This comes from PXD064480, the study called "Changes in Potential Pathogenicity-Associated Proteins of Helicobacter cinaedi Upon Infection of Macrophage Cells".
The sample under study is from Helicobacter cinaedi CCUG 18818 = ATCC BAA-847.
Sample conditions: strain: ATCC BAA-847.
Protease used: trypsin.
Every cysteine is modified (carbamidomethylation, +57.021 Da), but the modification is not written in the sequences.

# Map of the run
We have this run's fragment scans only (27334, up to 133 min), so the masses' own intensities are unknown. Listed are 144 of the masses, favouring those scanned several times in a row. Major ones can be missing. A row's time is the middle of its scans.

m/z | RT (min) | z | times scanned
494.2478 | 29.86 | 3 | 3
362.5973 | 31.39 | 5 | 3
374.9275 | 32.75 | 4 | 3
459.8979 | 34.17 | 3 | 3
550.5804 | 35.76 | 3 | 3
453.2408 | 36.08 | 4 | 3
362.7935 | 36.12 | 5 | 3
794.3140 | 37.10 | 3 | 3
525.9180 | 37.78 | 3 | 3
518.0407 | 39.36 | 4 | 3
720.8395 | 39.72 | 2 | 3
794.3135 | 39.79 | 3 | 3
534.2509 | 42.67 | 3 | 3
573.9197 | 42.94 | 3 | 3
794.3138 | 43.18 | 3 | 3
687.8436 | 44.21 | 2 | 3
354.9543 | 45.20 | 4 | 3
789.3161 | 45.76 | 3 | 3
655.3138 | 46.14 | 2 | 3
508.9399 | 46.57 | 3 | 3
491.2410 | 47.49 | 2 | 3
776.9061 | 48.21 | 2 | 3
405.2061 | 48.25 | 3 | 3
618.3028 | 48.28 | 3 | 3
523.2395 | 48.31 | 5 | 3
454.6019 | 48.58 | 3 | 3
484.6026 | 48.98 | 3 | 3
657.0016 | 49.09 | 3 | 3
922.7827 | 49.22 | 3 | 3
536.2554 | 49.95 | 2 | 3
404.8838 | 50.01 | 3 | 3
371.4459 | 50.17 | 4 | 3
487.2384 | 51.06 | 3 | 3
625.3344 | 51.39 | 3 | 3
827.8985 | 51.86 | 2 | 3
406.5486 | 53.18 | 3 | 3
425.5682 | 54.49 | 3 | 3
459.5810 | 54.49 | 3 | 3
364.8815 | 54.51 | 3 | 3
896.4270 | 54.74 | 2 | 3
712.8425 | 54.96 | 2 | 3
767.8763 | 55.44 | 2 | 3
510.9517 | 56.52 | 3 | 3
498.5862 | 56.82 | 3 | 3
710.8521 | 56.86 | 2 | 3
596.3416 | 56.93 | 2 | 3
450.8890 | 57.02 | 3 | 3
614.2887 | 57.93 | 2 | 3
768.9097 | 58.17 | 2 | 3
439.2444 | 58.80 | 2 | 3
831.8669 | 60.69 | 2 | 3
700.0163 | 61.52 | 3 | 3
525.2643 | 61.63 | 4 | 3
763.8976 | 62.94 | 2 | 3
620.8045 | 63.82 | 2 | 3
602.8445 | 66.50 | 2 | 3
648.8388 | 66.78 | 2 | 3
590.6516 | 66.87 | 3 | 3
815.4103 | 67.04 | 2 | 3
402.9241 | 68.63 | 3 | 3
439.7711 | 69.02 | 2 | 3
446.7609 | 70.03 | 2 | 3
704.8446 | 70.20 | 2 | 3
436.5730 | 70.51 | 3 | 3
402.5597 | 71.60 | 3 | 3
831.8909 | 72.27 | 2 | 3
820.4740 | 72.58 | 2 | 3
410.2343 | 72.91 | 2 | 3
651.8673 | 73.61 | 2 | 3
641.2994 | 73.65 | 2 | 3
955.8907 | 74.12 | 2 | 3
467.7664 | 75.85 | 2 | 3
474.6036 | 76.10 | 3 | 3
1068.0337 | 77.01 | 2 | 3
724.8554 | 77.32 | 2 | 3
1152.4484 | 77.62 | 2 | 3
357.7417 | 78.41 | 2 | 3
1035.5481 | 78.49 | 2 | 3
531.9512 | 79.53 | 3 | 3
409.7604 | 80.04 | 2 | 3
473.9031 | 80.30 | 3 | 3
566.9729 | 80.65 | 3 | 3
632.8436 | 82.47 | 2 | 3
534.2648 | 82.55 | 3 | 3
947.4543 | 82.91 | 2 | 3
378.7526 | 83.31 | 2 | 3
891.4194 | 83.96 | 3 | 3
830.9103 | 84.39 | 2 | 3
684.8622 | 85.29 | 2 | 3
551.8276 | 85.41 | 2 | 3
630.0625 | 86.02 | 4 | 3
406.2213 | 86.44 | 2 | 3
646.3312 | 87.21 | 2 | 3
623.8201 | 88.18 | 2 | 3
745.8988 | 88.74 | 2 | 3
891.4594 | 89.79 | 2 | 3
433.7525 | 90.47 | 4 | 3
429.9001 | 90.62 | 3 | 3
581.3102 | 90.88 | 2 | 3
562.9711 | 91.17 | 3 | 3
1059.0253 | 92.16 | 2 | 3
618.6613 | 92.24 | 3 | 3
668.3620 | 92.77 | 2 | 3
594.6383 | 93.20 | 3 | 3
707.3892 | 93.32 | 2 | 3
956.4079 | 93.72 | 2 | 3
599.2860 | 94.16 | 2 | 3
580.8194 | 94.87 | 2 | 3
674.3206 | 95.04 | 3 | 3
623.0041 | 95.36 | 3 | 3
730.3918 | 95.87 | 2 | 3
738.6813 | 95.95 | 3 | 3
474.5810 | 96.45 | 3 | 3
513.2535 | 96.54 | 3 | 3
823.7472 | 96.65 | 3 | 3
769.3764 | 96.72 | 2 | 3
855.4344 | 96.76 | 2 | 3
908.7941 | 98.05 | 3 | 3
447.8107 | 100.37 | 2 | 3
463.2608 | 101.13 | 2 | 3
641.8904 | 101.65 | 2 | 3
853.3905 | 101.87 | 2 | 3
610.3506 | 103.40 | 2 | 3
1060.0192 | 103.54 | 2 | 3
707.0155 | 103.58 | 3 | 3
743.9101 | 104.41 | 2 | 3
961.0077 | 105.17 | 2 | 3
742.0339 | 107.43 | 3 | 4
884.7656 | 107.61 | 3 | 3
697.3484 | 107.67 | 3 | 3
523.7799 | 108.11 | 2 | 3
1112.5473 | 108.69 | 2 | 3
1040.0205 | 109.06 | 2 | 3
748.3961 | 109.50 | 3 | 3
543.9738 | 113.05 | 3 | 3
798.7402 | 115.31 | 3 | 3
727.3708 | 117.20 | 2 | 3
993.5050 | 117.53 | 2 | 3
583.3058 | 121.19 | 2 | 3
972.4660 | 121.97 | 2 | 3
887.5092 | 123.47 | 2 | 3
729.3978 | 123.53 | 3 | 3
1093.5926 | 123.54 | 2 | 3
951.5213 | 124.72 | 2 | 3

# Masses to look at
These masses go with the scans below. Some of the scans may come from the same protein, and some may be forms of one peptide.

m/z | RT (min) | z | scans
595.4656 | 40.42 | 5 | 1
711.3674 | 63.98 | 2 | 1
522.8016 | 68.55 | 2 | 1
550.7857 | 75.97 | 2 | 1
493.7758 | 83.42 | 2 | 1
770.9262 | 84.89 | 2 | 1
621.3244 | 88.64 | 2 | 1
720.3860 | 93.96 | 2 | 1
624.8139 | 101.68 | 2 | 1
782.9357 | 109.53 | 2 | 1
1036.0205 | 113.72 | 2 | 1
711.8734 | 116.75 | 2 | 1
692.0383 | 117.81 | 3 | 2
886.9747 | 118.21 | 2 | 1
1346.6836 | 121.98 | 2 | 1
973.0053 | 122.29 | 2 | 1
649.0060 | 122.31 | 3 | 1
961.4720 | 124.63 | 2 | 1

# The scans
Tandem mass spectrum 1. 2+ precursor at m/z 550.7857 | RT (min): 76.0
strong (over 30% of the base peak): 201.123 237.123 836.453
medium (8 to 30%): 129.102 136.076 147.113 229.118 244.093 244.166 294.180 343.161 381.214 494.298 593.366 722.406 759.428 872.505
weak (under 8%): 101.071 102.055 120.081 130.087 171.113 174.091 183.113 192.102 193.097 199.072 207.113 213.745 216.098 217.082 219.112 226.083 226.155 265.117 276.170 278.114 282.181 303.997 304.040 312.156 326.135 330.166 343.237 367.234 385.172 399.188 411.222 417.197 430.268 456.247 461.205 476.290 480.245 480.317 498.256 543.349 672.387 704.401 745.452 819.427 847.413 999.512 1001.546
Matched peaks: 147.113 -> y1 | 294.180 -> y2 | 381.214 -> y3 | 494.298 -> y4 | 593.366 -> y5 | 722.406 -> y6 | 836.453 -> y7 | 999.512 -> y8 | 265.117 -> b2 | 129.102 -> y1-H2O | 130.087 -> y1-NH3 | 276.170 -> y2-H2O | 476.290 -> y4-H2O | 704.401 -> y6-H2O | 819.427 -> y7-NH3 | 237.123 -> a2 | 183.113 -> internal LS-H2O | 201.123 -> internal LS | 216.098 -> internal NE-CO | 226.083 -> internal NE-H2O | 244.093 -> internal NE | 278.114 -> internal YN | 343.161 -> internal NEV | 456.247 -> internal NEVL | 102.055 -> imm. E | 120.081 -> imm. F | 136.076 -> imm. Y
Assignment: TYNEVLSFK, high
Source protein: Outer membrane efflux protein (HCBAA847_2115, A0AAI8MKR4)
Probably mixed in: VEISEISVPK/2 at m/z 550.81, with 229.118 -> b2 | 244.166 -> y2 | 343.237 -> y3 | 430.268 -> y4 | 543.349 -> y5 | 759.428 -> y7 | 872.505 -> y8 | 1001.546 -> y9

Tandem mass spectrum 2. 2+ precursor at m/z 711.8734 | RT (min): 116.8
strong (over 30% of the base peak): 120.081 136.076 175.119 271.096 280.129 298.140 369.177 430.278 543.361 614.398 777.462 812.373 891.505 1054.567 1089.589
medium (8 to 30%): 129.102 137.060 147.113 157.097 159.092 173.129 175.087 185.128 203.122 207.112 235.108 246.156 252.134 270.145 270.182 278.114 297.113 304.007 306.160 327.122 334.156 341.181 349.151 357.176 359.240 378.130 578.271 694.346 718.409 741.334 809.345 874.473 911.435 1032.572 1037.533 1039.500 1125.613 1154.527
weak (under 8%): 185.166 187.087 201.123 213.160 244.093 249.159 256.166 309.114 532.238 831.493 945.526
Matched peaks: 175.119 -> y1 | 246.156 -> y2 | 359.240 -> y3 | 430.278 -> y4 | 543.361 -> y5 | 614.398 -> y6 | 777.462 -> y7 | 891.505 -> y8 | 1054.567 -> y9 | 1125.613 -> y10 | 298.140 -> b3 | 369.177 -> b4 | 532.238 -> b5 | 809.345 -> b7 | 874.473 -> y8-NH3 | 1037.533 -> y9-NH3 | 280.129 -> b3-H2O | 270.145 -> a3 | 341.181 -> a4 | 185.128 -> internal AI | 207.112 -> internal AY-CO | 235.108 -> internal AY | 256.166 -> internal AIA | 278.114 -> internal YN | 349.151 -> internal AYN | 136.076 -> imm. Y
Assignment: (pyro)-QSVAYNYAIALAR, high
Source protein: Outer membrane efflux protein (HCBAA847_2115, A0AAI8MKR4)

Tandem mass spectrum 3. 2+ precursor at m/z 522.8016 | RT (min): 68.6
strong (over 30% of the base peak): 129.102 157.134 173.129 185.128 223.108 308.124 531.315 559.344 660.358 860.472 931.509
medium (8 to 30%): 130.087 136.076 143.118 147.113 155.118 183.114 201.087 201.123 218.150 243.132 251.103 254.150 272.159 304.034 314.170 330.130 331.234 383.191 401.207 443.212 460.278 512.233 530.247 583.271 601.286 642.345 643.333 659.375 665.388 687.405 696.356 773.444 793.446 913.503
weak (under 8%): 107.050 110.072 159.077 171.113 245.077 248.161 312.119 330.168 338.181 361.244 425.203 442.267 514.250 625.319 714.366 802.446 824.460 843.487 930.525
Matched peaks: 147.113 -> y1 | 218.150 -> y2 | 331.234 -> y3 | 460.278 -> y4 | 531.315 -> y5 | 660.358 -> y6 | 773.444 -> y7 | 860.472 -> y8 | 931.509 -> y9 | 185.128 -> b2 | 272.159 -> b3 | 714.366 -> b7 | 129.102 -> y1-H2O | 130.087 -> y1-NH3 | 201.123 -> y2-NH3 | 442.267 -> y4-H2O | 642.345 -> y6-H2O | 643.333 -> y6-NH3 | 913.503 -> y9-H2O | 254.150 -> b3-H2O | 696.356 -> b7-H2O | 157.134 -> a2 | 159.077 -> internal AS | 201.087 -> internal EA | 243.132 -> internal IE | 312.119 -> internal EAE-H2O | 314.170 -> internal IEA | 330.130 -> internal EAE | 330.168 -> internal SIE | 443.212 -> internal IEAE
Assignment: IASIEAELAK, high
Source protein: Outer membrane efflux protein (HCBAA847_2115, A0AAI8MKR4)

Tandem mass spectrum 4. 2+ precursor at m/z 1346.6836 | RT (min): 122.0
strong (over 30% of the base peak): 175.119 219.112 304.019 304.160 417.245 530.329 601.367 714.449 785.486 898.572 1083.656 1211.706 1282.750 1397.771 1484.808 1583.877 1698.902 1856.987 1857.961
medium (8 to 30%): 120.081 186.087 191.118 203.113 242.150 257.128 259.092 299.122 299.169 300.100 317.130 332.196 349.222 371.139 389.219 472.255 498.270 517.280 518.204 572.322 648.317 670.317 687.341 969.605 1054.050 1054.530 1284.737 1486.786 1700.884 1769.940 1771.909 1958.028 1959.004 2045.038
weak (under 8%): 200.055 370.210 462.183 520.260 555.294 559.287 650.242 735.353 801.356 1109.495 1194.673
Matched peaks: 175.119 -> y1 | 304.160 -> y2 | 417.245 -> y3 | 530.329 -> y4 | 601.367 -> y5 | 714.449 -> y6 | 785.486 -> y7 | 898.572 -> y8 | 969.605 -> y9 | 1083.656 -> y10 | 1211.706 -> y11 | 1282.750 -> y12 | 1397.771 -> y13 | 1484.808 -> y14 | 1583.877 -> y15 | 1698.902 -> y16 | 1769.940 -> y17 | 1856.987 -> y18 | 1958.028 -> y19 | 2045.038 -> y20 | 219.112 -> b2 | 332.196 -> b3 | 517.280 -> b5 | 648.317 -> b6 | 735.353 -> b7 | 1109.495 -> b11 | 1194.673 -> y11-NH3 | 191.118 -> a2 | 186.087 -> internal QG | 242.150 -> internal LQ | 299.169 -> internal LQG | 317.130 -> internal QGM | 370.210 -> internal NALA | 389.219 -> internal FLQ | 120.081 -> imm. F
Assignment: AFLQGMSTSADVSDAQNALALAIIER, high
Source protein: Outer membrane efflux protein (HCBAA847_2115, A0AAI8MKR4)

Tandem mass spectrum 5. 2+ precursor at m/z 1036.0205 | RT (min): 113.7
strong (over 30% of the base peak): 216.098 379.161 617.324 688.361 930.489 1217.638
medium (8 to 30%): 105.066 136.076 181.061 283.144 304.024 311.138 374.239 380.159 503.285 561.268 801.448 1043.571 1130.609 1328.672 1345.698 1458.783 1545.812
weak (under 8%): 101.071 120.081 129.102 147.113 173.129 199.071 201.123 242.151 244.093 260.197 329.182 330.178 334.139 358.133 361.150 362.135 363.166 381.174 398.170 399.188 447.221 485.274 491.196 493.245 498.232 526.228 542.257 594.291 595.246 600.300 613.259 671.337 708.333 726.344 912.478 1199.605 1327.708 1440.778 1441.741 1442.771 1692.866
Matched peaks: 147.113 -> y1 | 260.197 -> y2 | 374.239 -> y3 | 503.285 -> y4 | 617.324 -> y5 | 688.361 -> y6 | 801.448 -> y7 | 930.489 -> y8 | 1043.571 -> y9 | 1130.609 -> y10 | 1217.638 -> y11 | 1345.698 -> y12 | 1458.783 -> y13 | 1545.812 -> y14 | 1692.866 -> y15 | 216.098 -> b2 | 379.161 -> b3 | 526.228 -> b4 | 613.259 -> b5 | 726.344 -> b6 | 129.102 -> y1-H2O | 485.274 -> y4-H2O | 600.300 -> y5-NH3 | 671.337 -> y6-NH3 | 912.478 -> y8-H2O | 1328.672 -> y12-NH3 | 1440.778 -> y13-H2O | 1441.741 -> y13-NH3 | 199.071 -> b2-NH3 | 361.150 -> b3-H2O | 362.135 -> b3-NH3 | 595.246 -> b5-H2O | 708.333 -> b6-H2O | 498.232 -> a4 | 173.129 -> internal SL-CO | 201.123 -> internal SL | 242.151 -> internal LQ | 244.093 -> internal NE | 283.144 -> internal YF-CO | 311.138 -> internal YF | 329.182 -> internal SLQ | 358.133 -> internal NEN | 380.159 -> internal YFS-H2O | 398.170 -> internal YFS | 101.071 -> imm. Q | 120.081 -> imm. F | 136.076 -> imm. Y
Assignment: SQYFSLQSSIELANENLK, high
Source protein: Outer membrane efflux protein (HCBAA847_2115, A0AAI8MKR4)

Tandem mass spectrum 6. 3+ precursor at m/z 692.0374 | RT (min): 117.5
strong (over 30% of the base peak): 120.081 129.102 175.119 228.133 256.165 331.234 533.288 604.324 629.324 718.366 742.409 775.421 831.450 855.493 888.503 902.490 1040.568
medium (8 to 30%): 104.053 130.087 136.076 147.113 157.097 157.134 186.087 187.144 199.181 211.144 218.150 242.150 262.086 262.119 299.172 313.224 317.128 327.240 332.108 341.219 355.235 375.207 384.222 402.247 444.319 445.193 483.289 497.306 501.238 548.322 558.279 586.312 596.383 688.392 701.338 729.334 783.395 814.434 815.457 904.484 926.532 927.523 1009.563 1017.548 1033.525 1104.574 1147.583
Matched peaks: 175.119 -> y1 | 402.247 -> y3 | 533.288 -> y4 | 604.324 -> y5 | 718.366 -> y6 | 831.450 -> y7 | 902.490 -> y8 | 1033.525 -> y9 | 1147.583 -> y10 | 629.324 -> b6 | 742.409 -> b7 | 855.493 -> b8 | 926.532 -> b9 | 1040.568 -> b10 | 586.312 -> b11^2 | 701.338 -> y6-NH3 | 814.434 -> y7-NH3 | 186.087 -> internal AN | 228.133 -> internal NL | 299.172 -> internal IAN | 317.128 -> internal ANM | 341.219 -> internal NLI | 104.053 -> imm. M
Assignment: KASDNLIIANMALNAMLNR selected as M+1, high
Source protein: Outer membrane efflux protein (HCBAA847_2115, A0AAI8MKR4)

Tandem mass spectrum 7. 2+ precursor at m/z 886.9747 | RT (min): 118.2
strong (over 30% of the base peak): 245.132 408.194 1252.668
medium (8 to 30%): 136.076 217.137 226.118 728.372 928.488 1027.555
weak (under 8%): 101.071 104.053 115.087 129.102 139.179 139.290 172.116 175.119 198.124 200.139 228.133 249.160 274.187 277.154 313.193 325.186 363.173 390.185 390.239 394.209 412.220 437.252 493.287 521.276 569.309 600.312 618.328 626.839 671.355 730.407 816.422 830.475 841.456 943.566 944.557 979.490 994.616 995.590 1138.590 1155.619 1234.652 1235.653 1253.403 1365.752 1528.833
Matched peaks: 175.119 -> y1 | 274.187 -> y2 | 437.252 -> y3 | 600.312 -> y4 | 671.355 -> y5 | 728.372 -> y6 | 841.456 -> y7 | 928.488 -> y8 | 1027.555 -> y9 | 1155.619 -> y10 | 1252.668 -> y11 | 626.839 -> y11^2 | 1365.752 -> y12 | 245.132 -> b2 | 408.194 -> b3 | 521.276 -> b4 | 618.328 -> b5 | 1138.590 -> y10-NH3 | 569.309 -> y10-H2O^2 | 1234.652 -> y11-H2O | 390.185 -> b3-H2O | 217.137 -> a2 | 493.287 -> a4 | 198.124 -> internal PQ-CO | 200.139 -> internal QV-CO | 226.118 -> internal PQ | 228.133 -> internal QV | 249.160 -> internal LY-CO | 277.154 -> internal LY | 325.186 -> internal PQV | 390.239 -> internal LYL | 412.220 -> internal PQVS | 101.071 -> imm. Q | 104.053 -> imm. M | 136.076 -> imm. Y
Assignment: MLYLPQVSLGAYYVR, high
Source protein: Outer membrane efflux protein (HCBAA847_2115, A0AAI8MKR4)

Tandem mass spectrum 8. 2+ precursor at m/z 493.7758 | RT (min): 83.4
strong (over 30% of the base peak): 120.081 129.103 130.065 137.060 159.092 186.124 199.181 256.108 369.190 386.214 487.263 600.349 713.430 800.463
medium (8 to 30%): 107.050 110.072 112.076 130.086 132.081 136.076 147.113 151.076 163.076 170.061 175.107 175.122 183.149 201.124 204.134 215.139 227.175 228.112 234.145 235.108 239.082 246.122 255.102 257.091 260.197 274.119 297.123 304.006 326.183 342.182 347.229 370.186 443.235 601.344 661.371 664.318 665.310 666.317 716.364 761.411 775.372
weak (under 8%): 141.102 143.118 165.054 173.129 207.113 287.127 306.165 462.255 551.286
Matched peaks: 175.122 -> y1 | 386.214 -> y4 | 487.263 -> y5 | 600.349 -> y6 | 713.430 -> y7 | 800.463 -> y8 | 274.119 -> b2 | 601.344 -> b5 | 256.108 -> b2-H2O | 369.190 -> b3-H2O | 246.122 -> a2 | 173.129 -> internal SL-CO | 199.181 -> internal LI-CO | 201.124 -> internal SL | 215.139 -> internal IT | 227.175 -> internal LI | 159.092 -> imm. W
Assignment: WSLITPGGR, high
Source protein: Outer membrane efflux protein (HCBAA847_2115, A0AAI8MKR4)

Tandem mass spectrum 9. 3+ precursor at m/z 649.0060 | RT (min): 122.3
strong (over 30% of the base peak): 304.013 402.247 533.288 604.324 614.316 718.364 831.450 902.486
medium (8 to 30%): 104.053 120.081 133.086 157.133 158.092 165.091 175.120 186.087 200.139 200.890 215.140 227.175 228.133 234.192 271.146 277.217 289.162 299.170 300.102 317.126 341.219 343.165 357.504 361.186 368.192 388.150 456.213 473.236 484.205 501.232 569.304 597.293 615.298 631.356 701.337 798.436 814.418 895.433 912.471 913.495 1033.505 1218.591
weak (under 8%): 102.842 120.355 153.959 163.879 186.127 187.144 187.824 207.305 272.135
Matched peaks: 175.120 -> y1 | 289.162 -> y2 | 402.247 -> y3 | 533.288 -> y4 | 604.324 -> y5 | 718.364 -> y6 | 831.450 -> y7 | 902.486 -> y8 | 1218.591 -> y11 | 388.150 -> b4 | 501.232 -> b5 | 614.316 -> b6 | 798.436 -> b8 | 912.471 -> b9 | 158.092 -> y1-NH3 | 272.135 -> y2-NH3 | 701.337 -> y6-NH3 | 814.418 -> y7-NH3 | 484.205 -> b5-NH3 | 597.293 -> b6-NH3 | 473.236 -> a5 | 186.087 -> internal AN | 200.139 -> internal NL-CO | 227.175 -> internal LI | 228.133 -> internal NL | 299.170 -> internal IAN | 317.126 -> internal ANM | 341.219 -> internal NLI | 104.053 -> imm. M
Assignment: ASDNLIIANMALNAMLNR, high
Source protein: Outer membrane efflux protein (HCBAA847_2115, A0AAI8MKR4)

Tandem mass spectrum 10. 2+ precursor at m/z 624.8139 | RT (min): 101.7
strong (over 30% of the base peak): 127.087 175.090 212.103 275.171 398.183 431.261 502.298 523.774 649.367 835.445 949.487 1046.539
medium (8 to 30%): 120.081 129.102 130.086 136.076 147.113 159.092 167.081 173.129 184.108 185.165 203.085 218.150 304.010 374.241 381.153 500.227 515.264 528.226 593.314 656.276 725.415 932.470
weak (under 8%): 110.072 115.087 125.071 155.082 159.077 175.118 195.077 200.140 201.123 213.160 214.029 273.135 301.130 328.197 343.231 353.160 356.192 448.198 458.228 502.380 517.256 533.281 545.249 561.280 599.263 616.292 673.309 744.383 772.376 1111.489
Matched peaks: 147.113 -> y1 | 218.150 -> y2 | 275.171 -> y3 | 374.241 -> y4 | 431.261 -> y5 | 502.298 -> y6 | 649.367 -> y7 | 835.445 -> y8 | 949.487 -> y9 | 1046.539 -> y10 | 523.774 -> y10^2 | 203.085 -> b2 | 129.102 -> y1-H2O | 130.086 -> y1-NH3 | 200.140 -> y2-H2O | 201.123 -> y2-NH3 | 932.470 -> y9-NH3 | 515.264 -> y10-NH3^2 | 175.090 -> a2 | 184.108 -> internal PN-CO | 212.103 -> internal PN | 273.135 -> internal NW-CO | 301.130 -> internal NW | 398.183 -> internal PNW | 448.198 -> internal NWF | 545.249 -> internal PNWF | 616.292 -> internal PNWFA | 673.309 -> internal PNWFAG | 120.081 -> imm. F | 159.092 -> imm. W
Assignment: AMPNWFAGVGAK, high
Source protein: Outer membrane efflux protein (HCBAA847_2115, A0AAI8MKR4)

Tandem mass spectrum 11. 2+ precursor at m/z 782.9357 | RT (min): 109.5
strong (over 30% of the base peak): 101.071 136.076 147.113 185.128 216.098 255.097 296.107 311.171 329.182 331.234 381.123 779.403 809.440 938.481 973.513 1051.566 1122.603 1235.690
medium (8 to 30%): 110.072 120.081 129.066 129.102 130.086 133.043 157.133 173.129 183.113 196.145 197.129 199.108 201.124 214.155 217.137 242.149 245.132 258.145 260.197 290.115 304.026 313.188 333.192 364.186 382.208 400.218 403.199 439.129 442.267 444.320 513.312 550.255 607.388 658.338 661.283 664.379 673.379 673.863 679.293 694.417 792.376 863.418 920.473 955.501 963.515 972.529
Matched peaks: 147.113 -> y1 | 260.197 -> y2 | 331.234 -> y3 | 444.320 -> y4 | 607.388 -> y5 | 694.417 -> y6 | 809.440 -> y7 | 938.481 -> y8 | 1051.566 -> y9 | 1122.603 -> y10 | 1235.690 -> y11 | 201.124 -> b2 | 329.182 -> b3 | 442.267 -> b4 | 129.102 -> y1-H2O | 130.086 -> y1-NH3 | 920.473 -> y8-H2O | 673.379 -> y12-H2O^2 | 673.863 -> y12-NH3^2 | 183.113 -> b2-H2O | 311.171 -> b3-H2O | 173.129 -> a2 | 157.133 -> internal IA-CO | 185.128 -> internal IA | 214.155 -> internal QI-CO | 216.098 -> internal SQ | 242.149 -> internal QI | 313.188 -> internal QIA | 364.186 -> internal SYL | 400.218 -> internal SQIA | 101.071 -> imm. Q | 136.076 -> imm. Y
Assignment: LSQIALEDSYLALK selected as M+1, high
Source protein: Outer membrane efflux protein (HCBAA847_2115, A0AAI8MKR4)

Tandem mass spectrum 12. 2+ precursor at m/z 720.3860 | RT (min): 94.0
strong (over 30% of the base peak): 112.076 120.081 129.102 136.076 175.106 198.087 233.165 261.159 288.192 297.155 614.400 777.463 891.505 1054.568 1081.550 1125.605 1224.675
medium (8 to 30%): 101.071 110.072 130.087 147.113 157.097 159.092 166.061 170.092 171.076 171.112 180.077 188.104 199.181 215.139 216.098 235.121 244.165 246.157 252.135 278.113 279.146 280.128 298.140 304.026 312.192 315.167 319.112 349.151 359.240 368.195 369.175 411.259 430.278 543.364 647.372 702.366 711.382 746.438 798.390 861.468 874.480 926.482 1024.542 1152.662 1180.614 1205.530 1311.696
Against scan 2, this peptide measures about 17.03 Da heavier. Recurring here: that scan's y3, y4, y5, y6, y7, y8, y9 and y10. Moved by the same mass: scan 2's b3 to 315.167.
Matched peaks: 246.157 -> y2 | 359.240 -> y3 | 430.278 -> y4 | 543.364 -> y5 | 614.400 -> y6 | 777.463 -> y7 | 891.505 -> y8 | 1054.568 -> y9 | 1125.605 -> y10 | 1224.675 -> y11 | 1311.696 -> y12 | 216.098 -> b2 | 315.167 -> b3 | 874.480 -> y8-NH3 | 198.087 -> b2-H2O | 297.155 -> b3-H2O | 298.140 -> b3-NH3 | 368.195 -> b4-H2O | 369.175 -> b4-NH3 | 101.071 -> a1 | 188.104 -> a2 | 711.382 -> prec-H2O^2 | 171.112 -> internal VA | 278.113 -> internal YN | 349.151 -> internal AYN | 136.076 -> imm. Y
Assignment: QSVAYNYAIALAR, high
Source protein: Outer membrane efflux protein (HCBAA847_2115, A0AAI8MKR4)

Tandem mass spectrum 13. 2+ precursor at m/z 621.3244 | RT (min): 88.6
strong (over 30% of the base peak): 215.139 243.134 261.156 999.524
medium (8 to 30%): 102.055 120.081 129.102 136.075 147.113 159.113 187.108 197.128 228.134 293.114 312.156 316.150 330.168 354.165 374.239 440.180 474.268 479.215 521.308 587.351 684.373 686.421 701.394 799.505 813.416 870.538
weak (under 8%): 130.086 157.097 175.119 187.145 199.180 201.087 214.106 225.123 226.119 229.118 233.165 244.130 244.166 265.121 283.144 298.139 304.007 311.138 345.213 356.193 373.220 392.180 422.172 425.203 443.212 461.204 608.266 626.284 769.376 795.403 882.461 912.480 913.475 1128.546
Matched peaks: 147.113 -> y1 | 261.156 -> y2 | 374.239 -> y3 | 521.308 -> y4 | 684.373 -> y5 | 813.416 -> y6 | 912.480 -> y7 | 999.524 -> y8 | 1128.546 -> y9 | 243.134 -> b2 | 330.168 -> b3 | 129.102 -> y1-H2O | 130.086 -> y1-NH3 | 244.130 -> y2-NH3 | 795.403 -> y6-H2O | 225.123 -> b2-H2O | 312.156 -> b3-H2O | 215.139 -> a2 | 159.113 -> internal SV-CO | 187.108 -> internal SV | 228.134 -> internal IN | 229.118 -> internal VE | 265.121 -> internal EY-CO | 283.144 -> internal YF-CO | 293.114 -> internal EY | 298.139 -> internal ESV-H2O | 311.138 -> internal YF | 316.150 -> internal ESV | 392.180 -> internal VEY | 422.172 -> internal EYF-H2O | 440.180 -> internal EYF | 479.215 -> internal SVEY | 102.055 -> imm. E | 120.081 -> imm. F | 136.075 -> imm. Y
Assignment: LESVEYFINK, high
Source protein: Outer membrane efflux protein (HCBAA847_2115, A0AAI8MKR4)

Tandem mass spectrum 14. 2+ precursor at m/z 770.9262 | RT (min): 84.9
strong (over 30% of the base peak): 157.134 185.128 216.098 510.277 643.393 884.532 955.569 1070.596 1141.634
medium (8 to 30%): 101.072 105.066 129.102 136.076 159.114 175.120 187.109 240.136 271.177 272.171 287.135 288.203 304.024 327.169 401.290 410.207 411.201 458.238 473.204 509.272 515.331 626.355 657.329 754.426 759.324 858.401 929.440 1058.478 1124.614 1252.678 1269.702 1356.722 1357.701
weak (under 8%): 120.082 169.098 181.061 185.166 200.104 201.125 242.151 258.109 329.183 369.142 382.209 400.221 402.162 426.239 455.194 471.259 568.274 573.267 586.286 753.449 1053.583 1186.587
Matched peaks: -
Assignment: unidentified

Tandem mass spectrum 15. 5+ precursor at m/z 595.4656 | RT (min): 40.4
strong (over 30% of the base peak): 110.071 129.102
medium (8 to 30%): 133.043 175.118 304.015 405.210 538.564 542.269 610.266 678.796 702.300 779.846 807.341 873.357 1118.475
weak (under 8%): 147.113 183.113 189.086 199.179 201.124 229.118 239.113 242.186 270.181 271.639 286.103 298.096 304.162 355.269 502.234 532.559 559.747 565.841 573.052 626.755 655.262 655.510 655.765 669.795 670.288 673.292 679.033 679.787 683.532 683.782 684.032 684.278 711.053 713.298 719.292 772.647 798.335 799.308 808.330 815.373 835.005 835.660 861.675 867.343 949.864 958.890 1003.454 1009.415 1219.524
Matched peaks: -
Assignment: no confident match

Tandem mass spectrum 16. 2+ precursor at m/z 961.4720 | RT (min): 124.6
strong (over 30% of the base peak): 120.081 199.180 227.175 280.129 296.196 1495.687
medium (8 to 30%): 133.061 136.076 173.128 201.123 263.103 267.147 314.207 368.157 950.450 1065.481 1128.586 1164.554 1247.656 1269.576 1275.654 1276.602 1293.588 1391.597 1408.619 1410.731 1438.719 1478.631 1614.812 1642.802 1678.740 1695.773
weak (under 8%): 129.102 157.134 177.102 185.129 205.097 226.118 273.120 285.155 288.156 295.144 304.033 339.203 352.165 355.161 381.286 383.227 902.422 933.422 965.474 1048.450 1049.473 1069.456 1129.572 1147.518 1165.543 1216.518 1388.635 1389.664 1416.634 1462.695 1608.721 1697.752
Matched peaks: 133.061 -> y1 | 280.129 -> y2 | 950.450 -> y7 | 1065.481 -> y8 | 1164.554 -> y9 | 1293.588 -> y10 | 1408.619 -> y11 | 1608.721 -> y13 | 1695.773 -> y14 | 227.175 -> b2 | 314.207 -> b3 | 1128.586 -> b10 | 1275.654 -> b11 | 1438.719 -> b12 | 1642.802 -> b14 | 263.103 -> y2-NH3 | 933.422 -> y7-NH3 | 1048.450 -> y8-NH3 | 1147.518 -> y9-NH3 | 1391.597 -> y11-NH3 | 1478.631 -> y12-NH3 | 1678.740 -> y14-NH3 | 296.196 -> b3-H2O | 199.180 -> a2 | 1247.656 -> a11 | 1410.731 -> a12 | 1614.812 -> a14 | 173.128 -> internal LS-CO | 177.102 -> internal GF-CO | 201.123 -> internal LS | 205.097 -> internal GF | 267.147 -> internal FF-CO | 288.156 -> internal SLS | 295.144 -> internal FF | 352.165 -> internal GFF | 368.157 -> internal FYG | 120.081 -> imm. F | 136.076 -> imm. Y
Assignment: LLSLSDEVDRFYGFFN, high
Source protein: Outer membrane efflux protein (HCBAA847_2115, A0AAI8MKR4)

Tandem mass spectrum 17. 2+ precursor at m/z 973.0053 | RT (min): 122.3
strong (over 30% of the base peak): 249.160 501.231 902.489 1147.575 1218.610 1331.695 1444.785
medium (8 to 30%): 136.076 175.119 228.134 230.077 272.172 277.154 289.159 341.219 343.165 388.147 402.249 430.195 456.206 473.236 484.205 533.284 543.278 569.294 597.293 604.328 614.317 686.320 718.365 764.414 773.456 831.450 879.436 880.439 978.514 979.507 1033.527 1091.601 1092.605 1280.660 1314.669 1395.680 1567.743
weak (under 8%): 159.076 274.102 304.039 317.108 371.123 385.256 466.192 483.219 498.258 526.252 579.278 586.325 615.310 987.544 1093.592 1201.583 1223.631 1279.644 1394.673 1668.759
The same neutral mass as scan 9, in a different charge state and at about the same time. Recurring here: that scan's y2, y3, y4, y5, y6, y7, y8 and y11.
Matched peaks: 175.119 -> y1 | 289.159 -> y2 | 402.249 -> y3 | 533.284 -> y4 | 604.328 -> y5 | 718.365 -> y6 | 831.450 -> y7 | 902.489 -> y8 | 1033.527 -> y9 | 1147.575 -> y10 | 1218.610 -> y11 | 1331.695 -> y12 | 1444.785 -> y13 | 159.076 -> b2 | 274.102 -> b3 | 388.147 -> b4 | 501.231 -> b5 | 614.317 -> b6 | 1201.583 -> y11-NH3 | 1314.669 -> y12-NH3 | 371.123 -> b4-NH3 | 483.219 -> b5-H2O | 484.205 -> b5-NH3 | 597.293 -> b6-NH3 | 1395.680 -> b14-NH3 | 473.236 -> a5 | 586.325 -> a6 | 228.134 -> internal NL | 230.077 -> internal DN | 317.108 -> internal SDN | 341.219 -> internal NLI | 343.165 -> internal DNL | 430.195 -> internal SDNL
Assignment: ASDNLIIANMALNAMLNR, high
Source protein: Outer membrane efflux protein (HCBAA847_2115, A0AAI8MKR4)

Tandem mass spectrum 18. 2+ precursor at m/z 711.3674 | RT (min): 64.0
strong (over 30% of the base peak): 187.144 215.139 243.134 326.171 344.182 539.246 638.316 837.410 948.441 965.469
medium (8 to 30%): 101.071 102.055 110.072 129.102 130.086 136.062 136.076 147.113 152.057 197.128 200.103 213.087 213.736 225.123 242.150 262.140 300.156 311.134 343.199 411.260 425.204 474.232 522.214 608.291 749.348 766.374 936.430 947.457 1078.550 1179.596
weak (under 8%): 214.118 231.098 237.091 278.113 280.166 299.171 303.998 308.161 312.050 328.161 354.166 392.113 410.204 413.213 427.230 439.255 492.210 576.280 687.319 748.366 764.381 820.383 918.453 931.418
Matched peaks: 147.113 -> y1 | 262.140 -> y2 | 425.204 -> y3 | 539.246 -> y4 | 638.316 -> y5 | 766.374 -> y6 | 837.410 -> y7 | 965.469 -> y8 | 1078.550 -> y9 | 1179.596 -> y10 | 243.134 -> b2 | 344.182 -> b3 | 129.102 -> y1-H2O | 130.086 -> y1-NH3 | 522.214 -> y4-NH3 | 748.366 -> y6-H2O | 749.348 -> y6-NH3 | 820.383 -> y7-NH3 | 410.204 -> y7-H2O^2 | 947.457 -> y8-H2O | 948.441 -> y8-NH3 | 474.232 -> y8-H2O^2 | 225.123 -> b2-H2O | 326.171 -> b3-H2O | 439.255 -> b4-H2O | 215.139 -> a2 | 200.103 -> internal QA | 213.087 -> internal ET-H2O | 214.118 -> internal VN | 231.098 -> internal ET | 242.150 -> internal LQ | 278.113 -> internal NY | 299.171 -> internal AQV | 328.161 -> internal QAQ | 343.199 -> internal TLQ | 413.213 -> internal AQVN | 427.230 -> internal QAQV | 492.210 -> internal VNYD | 101.071 -> imm. Q | 102.055 -> imm. E | 136.076 -> imm. Y
Assignment: LETLQAQVNYDK, high
Source protein: Outer membrane efflux protein (HCBAA847_2115, A0AAI8MKR4)

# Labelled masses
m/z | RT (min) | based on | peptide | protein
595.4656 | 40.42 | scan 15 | unlabelled | -
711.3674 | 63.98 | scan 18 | LETLQAQVNYDK | Outer membrane efflux protein (A0AAI8MKR4)
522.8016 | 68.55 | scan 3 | IASIEAELAK | Outer membrane efflux protein (A0AAI8MKR4)
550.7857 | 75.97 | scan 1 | TYNEVLSFK | Outer membrane efflux protein (A0AAI8MKR4)
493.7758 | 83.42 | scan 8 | WSLITPGGR | Outer membrane efflux protein (A0AAI8MKR4)
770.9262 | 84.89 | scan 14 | unlabelled | -
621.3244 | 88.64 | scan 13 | LESVEYFINK | Outer membrane efflux protein (A0AAI8MKR4)
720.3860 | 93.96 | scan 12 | QSVAYNYAIALAR | Outer membrane efflux protein (A0AAI8MKR4)
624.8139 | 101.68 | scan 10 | AMPNWFAGVGAK | Outer membrane efflux protein (A0AAI8MKR4)
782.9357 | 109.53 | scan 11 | LSQIALEDSYLALK selected as M+1 | Outer membrane efflux protein (A0AAI8MKR4)
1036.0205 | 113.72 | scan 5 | SQYFSLQSSIELANENLK | Outer membrane efflux protein (A0AAI8MKR4)
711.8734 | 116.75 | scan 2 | (pyro)-QSVAYNYAIALAR | Outer membrane efflux protein (A0AAI8MKR4)
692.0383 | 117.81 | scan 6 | KASDNLIIANMALNAMLNR selected as M+1 | Outer membrane efflux protein (A0AAI8MKR4)
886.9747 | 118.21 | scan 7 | MLYLPQVSLGAYYVR | Outer membrane efflux protein (A0AAI8MKR4)
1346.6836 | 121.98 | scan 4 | AFLQGMSTSADVSDAQNALALAIIER | Outer membrane efflux protein (A0AAI8MKR4)
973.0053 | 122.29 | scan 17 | ASDNLIIANMALNAMLNR | Outer membrane efflux protein (A0AAI8MKR4)
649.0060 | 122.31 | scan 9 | ASDNLIIANMALNAMLNR | Outer membrane efflux protein (A0AAI8MKR4)
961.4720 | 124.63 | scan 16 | LLSLSDEVDRFYGFFN | Outer membrane efflux protein (A0AAI8MKR4)

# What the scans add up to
- Scans 1, 2, 3, 4, 5, 6, 7, 8, 9, 10, 11, 12, 13, 16, 17 and 18: 14 peptides of Outer membrane efflux protein (HCBAA847_2115, A0AAI8MKR4). These scans cover residues 56-70, 139-152, 205-216, 223-241, 261-270, 321-341, 350-359, 373-399 and 404-458 of its 458 residues.